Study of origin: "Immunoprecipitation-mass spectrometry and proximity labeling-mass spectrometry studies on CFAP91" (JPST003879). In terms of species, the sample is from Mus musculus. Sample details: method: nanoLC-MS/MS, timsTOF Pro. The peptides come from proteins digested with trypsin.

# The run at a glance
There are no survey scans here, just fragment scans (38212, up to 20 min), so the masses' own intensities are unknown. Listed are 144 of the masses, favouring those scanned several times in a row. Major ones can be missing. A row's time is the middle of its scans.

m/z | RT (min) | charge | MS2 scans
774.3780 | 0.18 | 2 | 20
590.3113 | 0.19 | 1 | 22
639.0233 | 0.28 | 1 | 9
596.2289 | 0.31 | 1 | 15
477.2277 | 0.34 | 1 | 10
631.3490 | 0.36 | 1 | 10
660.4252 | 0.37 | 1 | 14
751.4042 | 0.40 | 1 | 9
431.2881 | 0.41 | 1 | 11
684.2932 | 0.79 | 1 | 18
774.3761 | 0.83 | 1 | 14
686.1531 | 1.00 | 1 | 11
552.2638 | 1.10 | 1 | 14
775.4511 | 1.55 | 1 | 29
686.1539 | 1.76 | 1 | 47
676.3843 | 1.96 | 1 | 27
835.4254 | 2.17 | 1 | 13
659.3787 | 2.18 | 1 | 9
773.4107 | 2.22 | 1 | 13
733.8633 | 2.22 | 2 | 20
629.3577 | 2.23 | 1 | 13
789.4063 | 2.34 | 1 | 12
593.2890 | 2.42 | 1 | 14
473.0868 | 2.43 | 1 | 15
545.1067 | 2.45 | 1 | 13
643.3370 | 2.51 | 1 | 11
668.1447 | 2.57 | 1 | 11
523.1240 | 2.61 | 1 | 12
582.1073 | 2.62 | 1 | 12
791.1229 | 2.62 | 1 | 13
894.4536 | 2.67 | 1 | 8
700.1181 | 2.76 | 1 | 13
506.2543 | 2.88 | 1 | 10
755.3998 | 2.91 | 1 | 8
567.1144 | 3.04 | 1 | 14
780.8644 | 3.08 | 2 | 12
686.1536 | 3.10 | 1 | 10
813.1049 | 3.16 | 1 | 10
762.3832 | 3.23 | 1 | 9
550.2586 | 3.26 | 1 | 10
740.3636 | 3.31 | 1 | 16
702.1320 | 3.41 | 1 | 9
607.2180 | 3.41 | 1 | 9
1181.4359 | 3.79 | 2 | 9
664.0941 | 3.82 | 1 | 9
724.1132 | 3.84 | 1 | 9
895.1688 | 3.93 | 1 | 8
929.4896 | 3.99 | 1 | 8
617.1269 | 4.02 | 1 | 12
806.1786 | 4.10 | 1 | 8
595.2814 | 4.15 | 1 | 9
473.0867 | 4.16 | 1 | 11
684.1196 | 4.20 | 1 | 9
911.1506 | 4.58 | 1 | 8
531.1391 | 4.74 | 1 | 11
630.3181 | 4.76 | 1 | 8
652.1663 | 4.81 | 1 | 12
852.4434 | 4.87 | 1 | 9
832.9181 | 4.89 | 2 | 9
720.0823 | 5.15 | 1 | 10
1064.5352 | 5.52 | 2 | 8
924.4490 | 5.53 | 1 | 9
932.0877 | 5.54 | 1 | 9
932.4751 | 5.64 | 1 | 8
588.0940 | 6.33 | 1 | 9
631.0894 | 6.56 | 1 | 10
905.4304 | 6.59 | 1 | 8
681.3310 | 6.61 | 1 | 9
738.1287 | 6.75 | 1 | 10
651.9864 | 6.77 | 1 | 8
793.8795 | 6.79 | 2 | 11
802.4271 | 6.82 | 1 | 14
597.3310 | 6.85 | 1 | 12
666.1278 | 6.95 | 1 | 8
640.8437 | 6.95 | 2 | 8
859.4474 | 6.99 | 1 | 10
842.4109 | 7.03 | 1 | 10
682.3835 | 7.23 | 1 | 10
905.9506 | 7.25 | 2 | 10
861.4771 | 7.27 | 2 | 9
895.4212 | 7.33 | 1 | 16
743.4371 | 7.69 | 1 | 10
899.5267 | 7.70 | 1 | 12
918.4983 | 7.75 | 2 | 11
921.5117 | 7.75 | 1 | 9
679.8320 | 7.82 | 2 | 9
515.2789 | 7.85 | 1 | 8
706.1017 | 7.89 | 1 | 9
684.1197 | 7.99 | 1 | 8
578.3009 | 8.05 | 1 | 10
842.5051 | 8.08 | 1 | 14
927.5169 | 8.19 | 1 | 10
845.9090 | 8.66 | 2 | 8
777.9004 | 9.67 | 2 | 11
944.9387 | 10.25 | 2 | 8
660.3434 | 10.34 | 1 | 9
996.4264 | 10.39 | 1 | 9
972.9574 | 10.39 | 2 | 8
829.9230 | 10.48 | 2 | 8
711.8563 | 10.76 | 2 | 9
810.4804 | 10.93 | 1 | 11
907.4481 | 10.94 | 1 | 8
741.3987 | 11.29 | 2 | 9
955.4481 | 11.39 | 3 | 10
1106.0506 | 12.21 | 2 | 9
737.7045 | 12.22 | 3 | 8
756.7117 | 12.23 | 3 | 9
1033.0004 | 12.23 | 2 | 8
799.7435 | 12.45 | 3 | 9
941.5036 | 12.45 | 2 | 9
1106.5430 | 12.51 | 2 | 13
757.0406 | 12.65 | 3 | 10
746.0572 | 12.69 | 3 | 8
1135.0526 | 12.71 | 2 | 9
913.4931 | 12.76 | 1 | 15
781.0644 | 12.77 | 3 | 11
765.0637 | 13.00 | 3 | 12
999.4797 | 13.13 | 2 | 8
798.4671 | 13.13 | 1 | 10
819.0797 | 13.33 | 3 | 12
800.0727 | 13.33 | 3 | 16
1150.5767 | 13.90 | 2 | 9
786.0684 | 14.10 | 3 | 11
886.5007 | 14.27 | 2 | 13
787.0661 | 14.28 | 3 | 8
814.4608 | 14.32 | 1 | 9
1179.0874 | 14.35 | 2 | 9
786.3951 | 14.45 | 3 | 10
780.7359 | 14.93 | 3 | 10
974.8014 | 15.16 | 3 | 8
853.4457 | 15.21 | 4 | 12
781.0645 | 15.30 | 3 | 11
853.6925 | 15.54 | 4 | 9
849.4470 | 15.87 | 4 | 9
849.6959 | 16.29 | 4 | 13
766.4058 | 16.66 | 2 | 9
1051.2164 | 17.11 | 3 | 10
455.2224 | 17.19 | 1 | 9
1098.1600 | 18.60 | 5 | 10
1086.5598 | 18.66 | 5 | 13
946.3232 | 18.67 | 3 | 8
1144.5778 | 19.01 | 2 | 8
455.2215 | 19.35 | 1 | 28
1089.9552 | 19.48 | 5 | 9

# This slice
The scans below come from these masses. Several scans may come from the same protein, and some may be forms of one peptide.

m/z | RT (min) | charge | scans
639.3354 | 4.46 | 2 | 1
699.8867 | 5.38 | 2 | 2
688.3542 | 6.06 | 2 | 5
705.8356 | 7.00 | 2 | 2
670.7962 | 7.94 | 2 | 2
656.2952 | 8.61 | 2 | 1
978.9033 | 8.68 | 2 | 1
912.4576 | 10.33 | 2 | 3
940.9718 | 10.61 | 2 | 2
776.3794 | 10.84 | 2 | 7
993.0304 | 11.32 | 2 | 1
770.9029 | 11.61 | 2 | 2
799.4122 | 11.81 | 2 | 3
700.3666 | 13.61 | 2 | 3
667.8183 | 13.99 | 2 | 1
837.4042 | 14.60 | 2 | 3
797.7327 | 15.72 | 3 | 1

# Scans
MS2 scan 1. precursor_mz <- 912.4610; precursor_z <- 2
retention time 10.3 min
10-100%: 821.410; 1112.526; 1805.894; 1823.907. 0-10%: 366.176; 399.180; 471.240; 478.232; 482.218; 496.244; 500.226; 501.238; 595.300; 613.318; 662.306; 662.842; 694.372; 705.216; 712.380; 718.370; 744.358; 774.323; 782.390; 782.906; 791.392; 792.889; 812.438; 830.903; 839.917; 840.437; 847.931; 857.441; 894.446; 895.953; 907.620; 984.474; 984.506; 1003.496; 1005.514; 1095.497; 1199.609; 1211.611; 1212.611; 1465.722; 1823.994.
Assignment: ELQELVQYPVEHPDK
P(correct): 0.99
Source protein: Transitional endoplasmic reticulum ATPase (Vcp, Q01853)
Identified fragments: 366.176 internal-VEH, 478.232 y4-H2O+, 482.218 b4-H2O+, 496.244 y4+, 500.226 b4+, 595.300 b5-H2O+, 613.318 b5+, 662.842 y11++, 694.372 b6-H2O+, 712.380 b6+, 718.370 y12-H2O++, 782.390 y13-H2O++, 791.392 y13++, 812.438 a7+, 821.410 y7+, 830.903 b14-NH3++, 840.437 b7+, 847.931 y14++, 984.474 y8+, 1003.496 b8+, 1095.497 y9-NH3+, 1112.526 y9+, 1199.609 b10+, 1211.611 y10+, 1465.722 b12+, 1823.907 precursor+

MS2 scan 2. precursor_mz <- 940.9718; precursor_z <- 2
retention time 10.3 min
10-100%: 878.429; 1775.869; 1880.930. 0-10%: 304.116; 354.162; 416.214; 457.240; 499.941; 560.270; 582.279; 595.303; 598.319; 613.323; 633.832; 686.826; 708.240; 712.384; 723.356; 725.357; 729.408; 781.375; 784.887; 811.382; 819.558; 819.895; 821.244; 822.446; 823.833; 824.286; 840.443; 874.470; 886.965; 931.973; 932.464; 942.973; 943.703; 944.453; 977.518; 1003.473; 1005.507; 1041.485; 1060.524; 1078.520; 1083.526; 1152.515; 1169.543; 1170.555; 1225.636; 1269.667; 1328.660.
Relative to scan 1, this peptide measures about 57.02 Da heavier. The peaks in common include scan 1's b5+, b6+ and b7+. Moved by the same mass, divided by the ion's charge: scan 1's y7+ to 878.429, y8+ to 1041.485, y9+ to 1169.543, y13++ to 819.895.
Assignment: ELQELVQYPVEHPD(cam)K
P(correct): 0.60
Other candidates: ELQELVQYPVEH(cam)PDK, probability 0.10; none of these, probability 0.30
The doubt is over which residue is modified.
Source protein: Transitional endoplasmic reticulum ATPase (Vcp, Q01853), if the peptide is right
Identified fragments, taking the likeliest candidate: 354.162 b3-NH3+, 416.214 y3+, 595.303 b5-H2O+, 613.323 b5+, 712.384 b6+, 781.375 y6+, 811.382 y13-NH3++, 819.895 y13++, 822.446 b7-H2O+, 840.443 b7+, 878.429 y7+, 931.973 precursor-H2O++, 932.464 precursor-NH3++, 1041.485 y8+, 1083.526 b9-NH3+, 1152.515 y9-NH3+, 1169.543 y9+, 1170.555 y9+ M+1, 1328.660 b11+, 1880.930 precursor+

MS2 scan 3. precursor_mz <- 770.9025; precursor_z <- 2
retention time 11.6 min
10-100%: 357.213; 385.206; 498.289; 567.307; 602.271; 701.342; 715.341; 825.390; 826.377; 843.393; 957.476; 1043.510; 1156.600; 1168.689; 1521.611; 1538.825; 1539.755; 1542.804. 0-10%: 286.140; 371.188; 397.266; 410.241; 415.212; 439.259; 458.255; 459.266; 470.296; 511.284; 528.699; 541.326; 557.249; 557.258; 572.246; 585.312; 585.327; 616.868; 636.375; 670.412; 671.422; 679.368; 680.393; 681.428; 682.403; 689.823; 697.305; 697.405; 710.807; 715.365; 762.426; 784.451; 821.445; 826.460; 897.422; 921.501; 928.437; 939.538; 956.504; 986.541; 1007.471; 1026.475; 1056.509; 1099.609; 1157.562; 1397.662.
Assignment: LGDVISIQPC(cam)PDVK
P(correct): 0.99
Source protein: Transitional endoplasmic reticulum ATPase (Vcp, Q01853)
Identified fragments: 286.140 b3+, 357.213 a4+, 385.206 b4+, 458.255 y4+, 470.296 a5+, 498.289 b5+, 567.307 b6-H2O+, 585.327 b6+, 680.393 b7-H2O+, 715.341 y6+, 825.390 y7-H2O+, 826.377 y7-NH3+, 826.460 b8+, 843.393 y7+, 956.504 y8+, 1026.475 y9-NH3+, 1043.510 y9+, 1156.600 y10+

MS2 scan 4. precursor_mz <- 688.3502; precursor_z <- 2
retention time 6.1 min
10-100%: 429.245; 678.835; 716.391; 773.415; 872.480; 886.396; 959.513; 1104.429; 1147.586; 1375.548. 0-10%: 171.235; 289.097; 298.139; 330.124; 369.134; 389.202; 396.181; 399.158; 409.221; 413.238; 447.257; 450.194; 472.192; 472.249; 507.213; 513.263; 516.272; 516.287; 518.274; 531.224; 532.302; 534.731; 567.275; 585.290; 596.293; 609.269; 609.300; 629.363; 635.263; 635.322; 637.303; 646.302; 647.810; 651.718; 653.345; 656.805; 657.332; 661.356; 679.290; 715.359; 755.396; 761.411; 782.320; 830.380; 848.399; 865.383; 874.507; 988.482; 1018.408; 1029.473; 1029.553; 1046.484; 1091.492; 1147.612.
Assignment: VESTSVGSISPGGAK
P(correct): 0.99
Source protein: Band 4.1-like protein 3 (Epb41l3, Q9WV92)
Identified fragments: 298.139 b3-H2O+, 429.245 y5+, 516.272 y6+, 585.290 b6-H2O+, 629.363 y7+, 716.391 y8+, 755.396 y9-H2O+, 773.415 y9+, 872.480 y10+, 959.513 y11+, 1147.586 y13+

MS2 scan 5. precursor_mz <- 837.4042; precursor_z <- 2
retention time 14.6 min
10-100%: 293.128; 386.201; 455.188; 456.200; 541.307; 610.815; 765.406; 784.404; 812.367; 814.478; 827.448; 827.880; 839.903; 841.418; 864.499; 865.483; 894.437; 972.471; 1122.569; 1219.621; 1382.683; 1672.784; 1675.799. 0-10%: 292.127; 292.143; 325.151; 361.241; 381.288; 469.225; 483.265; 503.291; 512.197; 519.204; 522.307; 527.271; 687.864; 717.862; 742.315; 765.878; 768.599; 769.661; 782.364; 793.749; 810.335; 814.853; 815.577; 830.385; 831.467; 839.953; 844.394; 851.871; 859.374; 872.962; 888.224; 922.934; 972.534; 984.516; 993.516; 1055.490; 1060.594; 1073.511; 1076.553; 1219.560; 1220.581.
Assignment: (cam)-SFYPEEVSSMVLTK
P(correct): 0.60
Other candidates: none of these, probability 0.40
Source protein: Heat shock cognate 71 kDa protein (Hspa8, P63017), if the peptide is right
Identified fragments: 292.127 b2+, 361.241 y3+, 455.188 b3+, 519.204 internal-YPEE, 765.406 y7+, 810.335 b6+, 864.499 y8+, 993.516 y9+, 1122.569 y10+, 1219.621 y11+, 1382.683 y12+

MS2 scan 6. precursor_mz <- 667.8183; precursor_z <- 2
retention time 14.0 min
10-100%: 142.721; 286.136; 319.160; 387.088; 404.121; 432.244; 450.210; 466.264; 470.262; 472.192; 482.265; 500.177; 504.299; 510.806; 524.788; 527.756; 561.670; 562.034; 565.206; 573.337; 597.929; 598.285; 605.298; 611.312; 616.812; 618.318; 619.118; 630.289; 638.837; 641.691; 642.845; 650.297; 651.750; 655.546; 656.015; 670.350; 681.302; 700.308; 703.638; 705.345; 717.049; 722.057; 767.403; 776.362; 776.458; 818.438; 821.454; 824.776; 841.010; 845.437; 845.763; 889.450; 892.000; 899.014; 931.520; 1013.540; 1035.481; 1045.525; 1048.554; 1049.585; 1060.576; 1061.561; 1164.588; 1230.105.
Assignment: C(cam)NEIISWLD(cam)K
P(correct): 0.70
Other candidates: none of these, probability 0.30
Source protein: Heat shock cognate 71 kDa protein (Hspa8, P63017), if the peptide is right
Identified fragments: 319.160 y2+, 404.121 b3+, 432.244 y3+, 466.264 y7++, 470.262 internal-NEII, 500.177 b4-NH3+, 618.318 y4+, 630.289 b5+, 818.438 y6+, 931.520 y7+

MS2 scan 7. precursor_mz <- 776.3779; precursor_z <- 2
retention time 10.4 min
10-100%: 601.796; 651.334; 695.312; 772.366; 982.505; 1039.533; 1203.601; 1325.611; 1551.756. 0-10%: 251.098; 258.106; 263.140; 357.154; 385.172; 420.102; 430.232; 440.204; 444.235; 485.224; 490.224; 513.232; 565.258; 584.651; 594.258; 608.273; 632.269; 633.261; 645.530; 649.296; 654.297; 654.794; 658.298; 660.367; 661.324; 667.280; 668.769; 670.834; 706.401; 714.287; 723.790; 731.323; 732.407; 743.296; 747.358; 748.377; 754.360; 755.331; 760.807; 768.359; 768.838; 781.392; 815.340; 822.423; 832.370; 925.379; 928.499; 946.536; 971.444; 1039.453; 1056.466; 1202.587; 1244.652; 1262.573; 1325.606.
Assignment: SYVYGPIPHTFDR
P(correct): 0.90
Source protein: Cytochrome c oxidase subunit 4 isoform 1, mitochondrial (Cox4i1, P19783)
Identified fragments: 251.098 b2+, 513.232 b4+, 601.796 y10++, 649.296 b6-H2O+, 651.334 y11++, 658.298 y5-NH3+, 754.360 y6-H2O+, 755.331 y6-NH3+, 772.366 y6+, 982.505 y8+, 1039.533 y9+, 1202.587 y10+, 1551.756 precursor+

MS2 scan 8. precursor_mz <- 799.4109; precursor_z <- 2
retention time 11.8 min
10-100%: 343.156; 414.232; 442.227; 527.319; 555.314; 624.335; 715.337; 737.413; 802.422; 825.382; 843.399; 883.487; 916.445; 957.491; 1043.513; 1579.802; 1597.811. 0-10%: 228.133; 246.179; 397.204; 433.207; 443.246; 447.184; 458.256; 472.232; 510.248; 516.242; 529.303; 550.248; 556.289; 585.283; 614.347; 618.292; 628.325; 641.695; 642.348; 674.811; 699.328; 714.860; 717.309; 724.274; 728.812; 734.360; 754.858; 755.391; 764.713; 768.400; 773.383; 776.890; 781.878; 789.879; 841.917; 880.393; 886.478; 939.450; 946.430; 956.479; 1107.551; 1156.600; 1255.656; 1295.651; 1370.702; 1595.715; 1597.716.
Against scan 3, this peptide measures about 57.02 Da heavier. Shared peaks include scan 3's y4+, y6+, y7+, y9+ and y10+. Shifted by that mass: that scan's b3+ to 343.156, b4+ to 442.227, b5+ to 555.314, b6+ to 642.348, b8+ to 883.487.
Assignment: (cam)-LGDVISIQPC(cam)PDVK
P(correct): 0.75
Other candidates: none of these, probability 0.25
Source protein: Transitional endoplasmic reticulum ATPase (Vcp, Q01853), if the peptide is right
Identified fragments: 228.133 b2+, 246.179 y2+, 343.156 b3+, 414.232 a4+, 442.227 b4+, 458.256 y4+, 527.319 a5+, 555.314 b5+, 614.347 a6+, 618.292 y5+, 624.335 b6-H2O+, 628.325 y11++, 642.348 b6+, 715.337 y6+, 737.413 b7-H2O+, 825.382 y7-H2O+, 843.399 y7+, 883.487 b8+, 939.450 y8-NH3+, 956.479 y8+, 1043.513 y9+, 1156.600 y10+, 1255.656 y11+, 1370.702 y12+, 1597.811 precursor+

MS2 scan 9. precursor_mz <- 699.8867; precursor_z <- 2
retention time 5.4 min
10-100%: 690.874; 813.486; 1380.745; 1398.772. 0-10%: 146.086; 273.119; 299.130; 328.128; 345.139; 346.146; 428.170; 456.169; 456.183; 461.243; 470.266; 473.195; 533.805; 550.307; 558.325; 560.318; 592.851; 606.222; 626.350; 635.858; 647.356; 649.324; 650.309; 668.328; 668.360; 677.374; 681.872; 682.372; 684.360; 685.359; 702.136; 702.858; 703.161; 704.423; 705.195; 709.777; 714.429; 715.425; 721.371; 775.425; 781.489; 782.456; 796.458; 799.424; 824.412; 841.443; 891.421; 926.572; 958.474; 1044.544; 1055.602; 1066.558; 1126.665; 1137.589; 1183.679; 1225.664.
Assignment: QSGAELVRPGASVK
P(correct): 0.99
Source protein: Immunoglobulin heavy variable V1-12 (Ighv1-12, A0A0A6YXJ9)
Identified fragments: 273.119 b3+, 345.139 internal-SGAE, 456.169 b5-NH3+, 461.243 b9-NH3++, 473.195 b5+, 558.325 y6+, 635.858 y13++, 668.328 b7-NH3+, 685.359 b7+, 690.874 precursor-H2O++, 714.429 y7+, 796.458 y8-NH3+, 813.486 y8+, 824.412 b8-NH3+, 841.443 b8+, 926.572 y9+, 1055.602 y10+, 1066.558 b11+, 1126.665 y11+, 1183.679 y12+, 1398.772 precursor+

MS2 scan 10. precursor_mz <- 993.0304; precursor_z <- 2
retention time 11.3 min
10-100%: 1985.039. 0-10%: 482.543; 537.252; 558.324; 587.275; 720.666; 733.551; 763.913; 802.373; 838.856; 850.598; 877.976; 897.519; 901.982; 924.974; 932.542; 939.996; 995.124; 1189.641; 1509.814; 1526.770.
Assignment: (pyro)-QAYLQQSGAELVRPGASVK
P(correct): 0.85
Other candidates: none of these, probability 0.15
Source protein: Immunoglobulin heavy variable V1-12 (Ighv1-12, A0A0A6YXJ9)
Identified fragments: 558.324 y6+, 587.275 b5+, 763.913 y15++, 802.373 b7+, 901.982 y17++, 1509.814 y15-NH3+, 1985.039 precursor+

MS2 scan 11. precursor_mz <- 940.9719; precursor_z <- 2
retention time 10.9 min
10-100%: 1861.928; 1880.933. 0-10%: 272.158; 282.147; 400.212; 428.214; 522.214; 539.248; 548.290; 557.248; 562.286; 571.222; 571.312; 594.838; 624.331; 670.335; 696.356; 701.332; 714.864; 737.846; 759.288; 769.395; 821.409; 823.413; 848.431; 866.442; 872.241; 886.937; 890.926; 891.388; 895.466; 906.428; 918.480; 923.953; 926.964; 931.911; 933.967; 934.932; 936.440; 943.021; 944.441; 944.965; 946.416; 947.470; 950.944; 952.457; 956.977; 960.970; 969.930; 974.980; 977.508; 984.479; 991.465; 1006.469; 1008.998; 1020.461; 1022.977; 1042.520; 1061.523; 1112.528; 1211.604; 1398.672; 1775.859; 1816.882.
Assignment: (cam)-ELQELVQYPVEHPDK
P(correct): 0.30
Other candidates: none of these, probability 0.70
Source protein: Transitional endoplasmic reticulum ATPase (Vcp, Q01853), if the peptide is right
Identified fragments: 272.158 a2+, 282.147 b2-H2O+, 400.212 a3+, 428.214 b3+, 539.248 b4-H2O+, 557.248 b4+, 670.335 b5+, 769.395 b6+, 821.409 y7+, 984.479 y8+, 1042.520 b8-H2O+, 1112.528 y9+, 1211.604 y10+, 1880.933 precursor+

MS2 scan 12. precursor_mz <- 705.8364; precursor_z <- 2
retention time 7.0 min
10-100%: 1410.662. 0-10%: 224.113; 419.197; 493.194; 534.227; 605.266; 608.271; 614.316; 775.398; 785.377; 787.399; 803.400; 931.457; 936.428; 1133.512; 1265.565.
Assignment: RFDDAVVQSDMK
P(correct): 0.99
Source protein: Heat shock cognate 71 kDa protein (Hspa8, P63017)
Identified fragments: 419.197 b3+, 534.227 b4+, 605.266 b5+, 608.271 y5+, 785.377 b7-H2O+, 803.400 b7+, 931.457 b8+, 1133.512 b10+, 1410.662 precursor+

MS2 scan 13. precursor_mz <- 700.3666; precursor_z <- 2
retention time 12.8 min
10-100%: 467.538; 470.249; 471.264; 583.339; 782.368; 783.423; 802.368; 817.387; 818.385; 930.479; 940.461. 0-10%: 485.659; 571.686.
Assignment: IDQILAAHPYMK
P(correct): 0.60
Other candidates: none of these, probability 0.40
Source protein: NEDD4-binding protein 1 (N4bp1, Q6A037), if the peptide is right
Identified fragments: 471.264 b9-H2O++, 583.339 b5+, 817.387 y7+, 818.385 y7+ M+1, 930.479 y8+

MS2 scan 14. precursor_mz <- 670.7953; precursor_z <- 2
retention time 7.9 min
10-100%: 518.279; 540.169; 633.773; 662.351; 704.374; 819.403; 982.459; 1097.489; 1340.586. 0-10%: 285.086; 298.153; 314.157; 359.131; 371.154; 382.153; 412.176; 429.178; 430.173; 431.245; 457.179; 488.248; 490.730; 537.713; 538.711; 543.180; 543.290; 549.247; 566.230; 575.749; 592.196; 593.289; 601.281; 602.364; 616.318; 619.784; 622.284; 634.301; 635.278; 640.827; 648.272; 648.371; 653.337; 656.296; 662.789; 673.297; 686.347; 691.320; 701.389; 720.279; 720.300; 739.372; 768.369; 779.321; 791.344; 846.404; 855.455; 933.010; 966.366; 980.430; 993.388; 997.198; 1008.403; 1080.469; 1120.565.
Assignment: (cam)-WDYDKNEWK
P(correct): 0.85
Other candidates: none of these, probability 0.15
Source protein: Cytochrome c oxidase subunit 4 isoform 1, mitochondrial (Cox4i1, P19783)
Identified fragments: 359.131 b2+, 430.173 internal-NEW, 549.247 y8++, 704.374 y5+, 819.403 y6+, 982.459 y7+, 1008.403 b7+, 1080.469 y8-NH3+, 1097.489 y8+, 1340.586 precursor+

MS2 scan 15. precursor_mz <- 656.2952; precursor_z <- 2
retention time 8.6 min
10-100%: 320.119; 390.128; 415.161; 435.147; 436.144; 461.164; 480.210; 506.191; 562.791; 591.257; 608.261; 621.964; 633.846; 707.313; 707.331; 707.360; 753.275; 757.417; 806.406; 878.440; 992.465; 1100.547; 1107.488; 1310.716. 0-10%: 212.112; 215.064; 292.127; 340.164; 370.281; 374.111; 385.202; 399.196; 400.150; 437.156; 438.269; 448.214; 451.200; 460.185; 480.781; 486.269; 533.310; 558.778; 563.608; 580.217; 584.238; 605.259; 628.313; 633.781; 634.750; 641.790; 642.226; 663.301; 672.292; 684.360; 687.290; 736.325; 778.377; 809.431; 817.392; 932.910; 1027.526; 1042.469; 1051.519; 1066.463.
Compared with scan 12, the neutral mass is about 99.08 Da lighter. The peaks in common include scan 12's y5+. Shifted by that mass: scan 12's b3+ to 320.119 (b2+ here), b4+ to 435.147 (b3+ here), b5+ to 506.191 (b4+ here).
Assignment: (cam)-FDDAVVQSDMK
P(correct): 0.85
Other candidates: none of these, probability 0.15
Source protein: Heat shock cognate 71 kDa protein (Hspa8, P63017)
Identified fragments: 292.127 a2+, 320.119 b2+, 385.202 internal-DAVV, 435.147 b3+, 480.210 y4+, 506.191 b4+, 605.259 b5+, 608.261 y5+, 707.331 y6+, 806.406 y7+, 992.465 y9+, 1107.488 y10+

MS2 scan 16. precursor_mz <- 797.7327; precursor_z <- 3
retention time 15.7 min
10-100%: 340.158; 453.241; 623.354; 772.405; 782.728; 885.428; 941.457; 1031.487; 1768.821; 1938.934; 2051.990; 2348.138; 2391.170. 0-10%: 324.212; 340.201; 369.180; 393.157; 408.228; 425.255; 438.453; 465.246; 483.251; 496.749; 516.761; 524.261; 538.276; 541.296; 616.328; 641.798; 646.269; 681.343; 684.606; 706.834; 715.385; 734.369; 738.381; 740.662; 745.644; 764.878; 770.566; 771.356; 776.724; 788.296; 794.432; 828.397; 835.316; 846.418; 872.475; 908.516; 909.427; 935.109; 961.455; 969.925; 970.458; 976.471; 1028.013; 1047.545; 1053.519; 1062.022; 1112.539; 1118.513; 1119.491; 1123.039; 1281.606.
Assignment: KGPAVGIDLGTTYSC(cam)VGVFQHGK
P(correct): 0.90
Source protein: Heat shock cognate 71 kDa protein (Hspa8, P63017)
Identified fragments: 715.385 y6+, 772.405 y7+, 908.516 b10+, 941.457 y17++, 961.455 y18-NH3++, 1281.606 y11+, 1768.821 y16+, 1938.934 y18+

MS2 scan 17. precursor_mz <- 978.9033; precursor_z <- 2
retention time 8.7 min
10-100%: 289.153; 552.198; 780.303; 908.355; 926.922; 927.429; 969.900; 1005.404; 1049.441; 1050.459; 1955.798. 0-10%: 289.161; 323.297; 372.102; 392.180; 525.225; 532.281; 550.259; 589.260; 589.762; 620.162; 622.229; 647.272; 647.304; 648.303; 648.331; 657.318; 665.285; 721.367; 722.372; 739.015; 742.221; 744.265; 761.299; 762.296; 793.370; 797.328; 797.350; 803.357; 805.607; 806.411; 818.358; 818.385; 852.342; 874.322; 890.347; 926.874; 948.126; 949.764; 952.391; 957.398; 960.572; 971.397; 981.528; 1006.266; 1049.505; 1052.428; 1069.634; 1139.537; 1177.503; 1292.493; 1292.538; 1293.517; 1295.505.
Assignment: (cam)-TDDYLDQPC(cam)C(cam)ETINR
P(correct): 0.35
Other candidates: none of these, probability 0.65
Source protein: Rab GDP dissociation inhibitor beta (Gdi2, Q61598), if the peptide is right
Identified fragments: 289.161 y2+, 392.180 internal-DYL, 525.225 y8++, 552.198 b4+, 589.260 y9++, 589.762 y9++ M+1, 647.272 b5-H2O+, 665.285 b5+, 762.296 b6-H2O+, 780.303 b6+, 890.347 b7-H2O+, 908.355 b7+, 952.391 y7+, 969.900 precursor-H2O++, 1005.404 b8+, 1049.441 y8+, 1177.503 y9+, 1292.538 y10+

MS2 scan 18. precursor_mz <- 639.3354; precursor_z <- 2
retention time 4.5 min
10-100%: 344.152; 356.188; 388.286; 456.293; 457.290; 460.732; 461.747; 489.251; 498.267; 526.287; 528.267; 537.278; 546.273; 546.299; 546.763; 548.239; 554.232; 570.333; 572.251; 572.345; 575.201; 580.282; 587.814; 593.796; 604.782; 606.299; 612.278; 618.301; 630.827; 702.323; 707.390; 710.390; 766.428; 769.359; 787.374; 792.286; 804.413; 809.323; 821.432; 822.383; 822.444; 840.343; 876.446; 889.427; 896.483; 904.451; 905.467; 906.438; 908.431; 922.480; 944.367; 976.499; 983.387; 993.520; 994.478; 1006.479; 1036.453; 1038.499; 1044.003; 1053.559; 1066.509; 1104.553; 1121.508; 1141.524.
Assignment: GNIATNHNLPAR
P(correct): 0.99
Source protein: Probable isocitrate dehydrogenase [NAD] gamma 2, mitochondrial (Q8BPC6)
Identified fragments: 356.188 b4+, 456.293 y4+, 461.747 y8++, 570.333 y5+, 630.827 precursor-NH3++, 707.390 y6+, 804.413 y7-NH3+, 821.432 y7+, 822.383 b8+, 905.467 y8-NH3+, 922.480 y8+, 976.499 y9-NH3+, 993.520 y9+

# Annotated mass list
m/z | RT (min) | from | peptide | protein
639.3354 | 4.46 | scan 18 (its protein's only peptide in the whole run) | GNIATNHNLPAR | Probable isocitrate dehydrogenase [NAD] gamma 2, mitochondrial (Q8BPC6) (rests on one peptide)
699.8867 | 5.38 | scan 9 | QSGAELVRPGASVK | Ighv1-12
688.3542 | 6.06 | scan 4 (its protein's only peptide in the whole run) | VESTSVGSISPGGAK | Epb41l3 (rests on one peptide)
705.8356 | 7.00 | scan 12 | RFDDAVVQSDMK | Hspa8
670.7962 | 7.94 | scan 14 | (cam)-WDYDKNEWK | Cox4i1
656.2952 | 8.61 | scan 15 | (cam)-FDDAVVQSDMK | Hspa8
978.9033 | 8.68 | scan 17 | (cam)-TDDYLDQPC(cam)C(cam)ETINR (only a guess) | Gdi2, if the peptide is right
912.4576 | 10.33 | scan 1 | ELQELVQYPVEHPDK | Vcp
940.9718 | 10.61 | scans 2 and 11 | ELQELVQYPVEHPD(cam)K (uncertain) | Vcp, if the peptide is right
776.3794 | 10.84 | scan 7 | SYVYGPIPHTFDR | Cox4i1
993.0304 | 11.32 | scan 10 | (pyro)-QAYLQQSGAELVRPGASVK | Ighv1-12
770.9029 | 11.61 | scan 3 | LGDVISIQPC(cam)PDVK | Vcp
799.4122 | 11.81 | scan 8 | (cam)-LGDVISIQPC(cam)PDVK (uncertain) | Vcp, if the peptide is right
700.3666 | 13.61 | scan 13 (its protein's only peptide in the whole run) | IDQILAAHPYMK (uncertain) | N4bp1, if the peptide is right (rests on one peptide)
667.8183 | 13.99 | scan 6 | C(cam)NEIISWLD(cam)K (uncertain) | Hspa8, if the peptide is right
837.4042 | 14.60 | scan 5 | (cam)-SFYPEEVSSMVLTK (uncertain) | Hspa8, if the peptide is right
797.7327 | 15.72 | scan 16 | KGPAVGIDLGTTYSC(cam)VGVFQHGK | Hspa8

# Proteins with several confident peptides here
- Scans 1 and 3: 2 peptides of Transitional endoplasmic reticulum ATPase (Vcp, Q01853). These scans cover residues 96-109 and 488-502 of its 806 residues. Scans 2, 8 and 11 may belong here too.
- Scans 7 and 14: 2 peptides of Cytochrome c oxidase subunit 4 isoform 1, mitochondrial (Cox4i1, P19783). These scans cover residues 123-135 and 160-168 of its 169 residues.
- Scans 9 and 10: 2 peptides of Immunoglobulin heavy variable V1-12 (Ighv1-12, A0A0A6YXJ9). These scans cover residues 20-38 of its 117 residues.
- Scans 12, 15 and 16: 3 peptides of Heat shock cognate 71 kDa protein (Hspa8, P63017). These scans cover residues 3-25 and 77-88 of its 646 residues. Scans 5 and 6 may belong here too.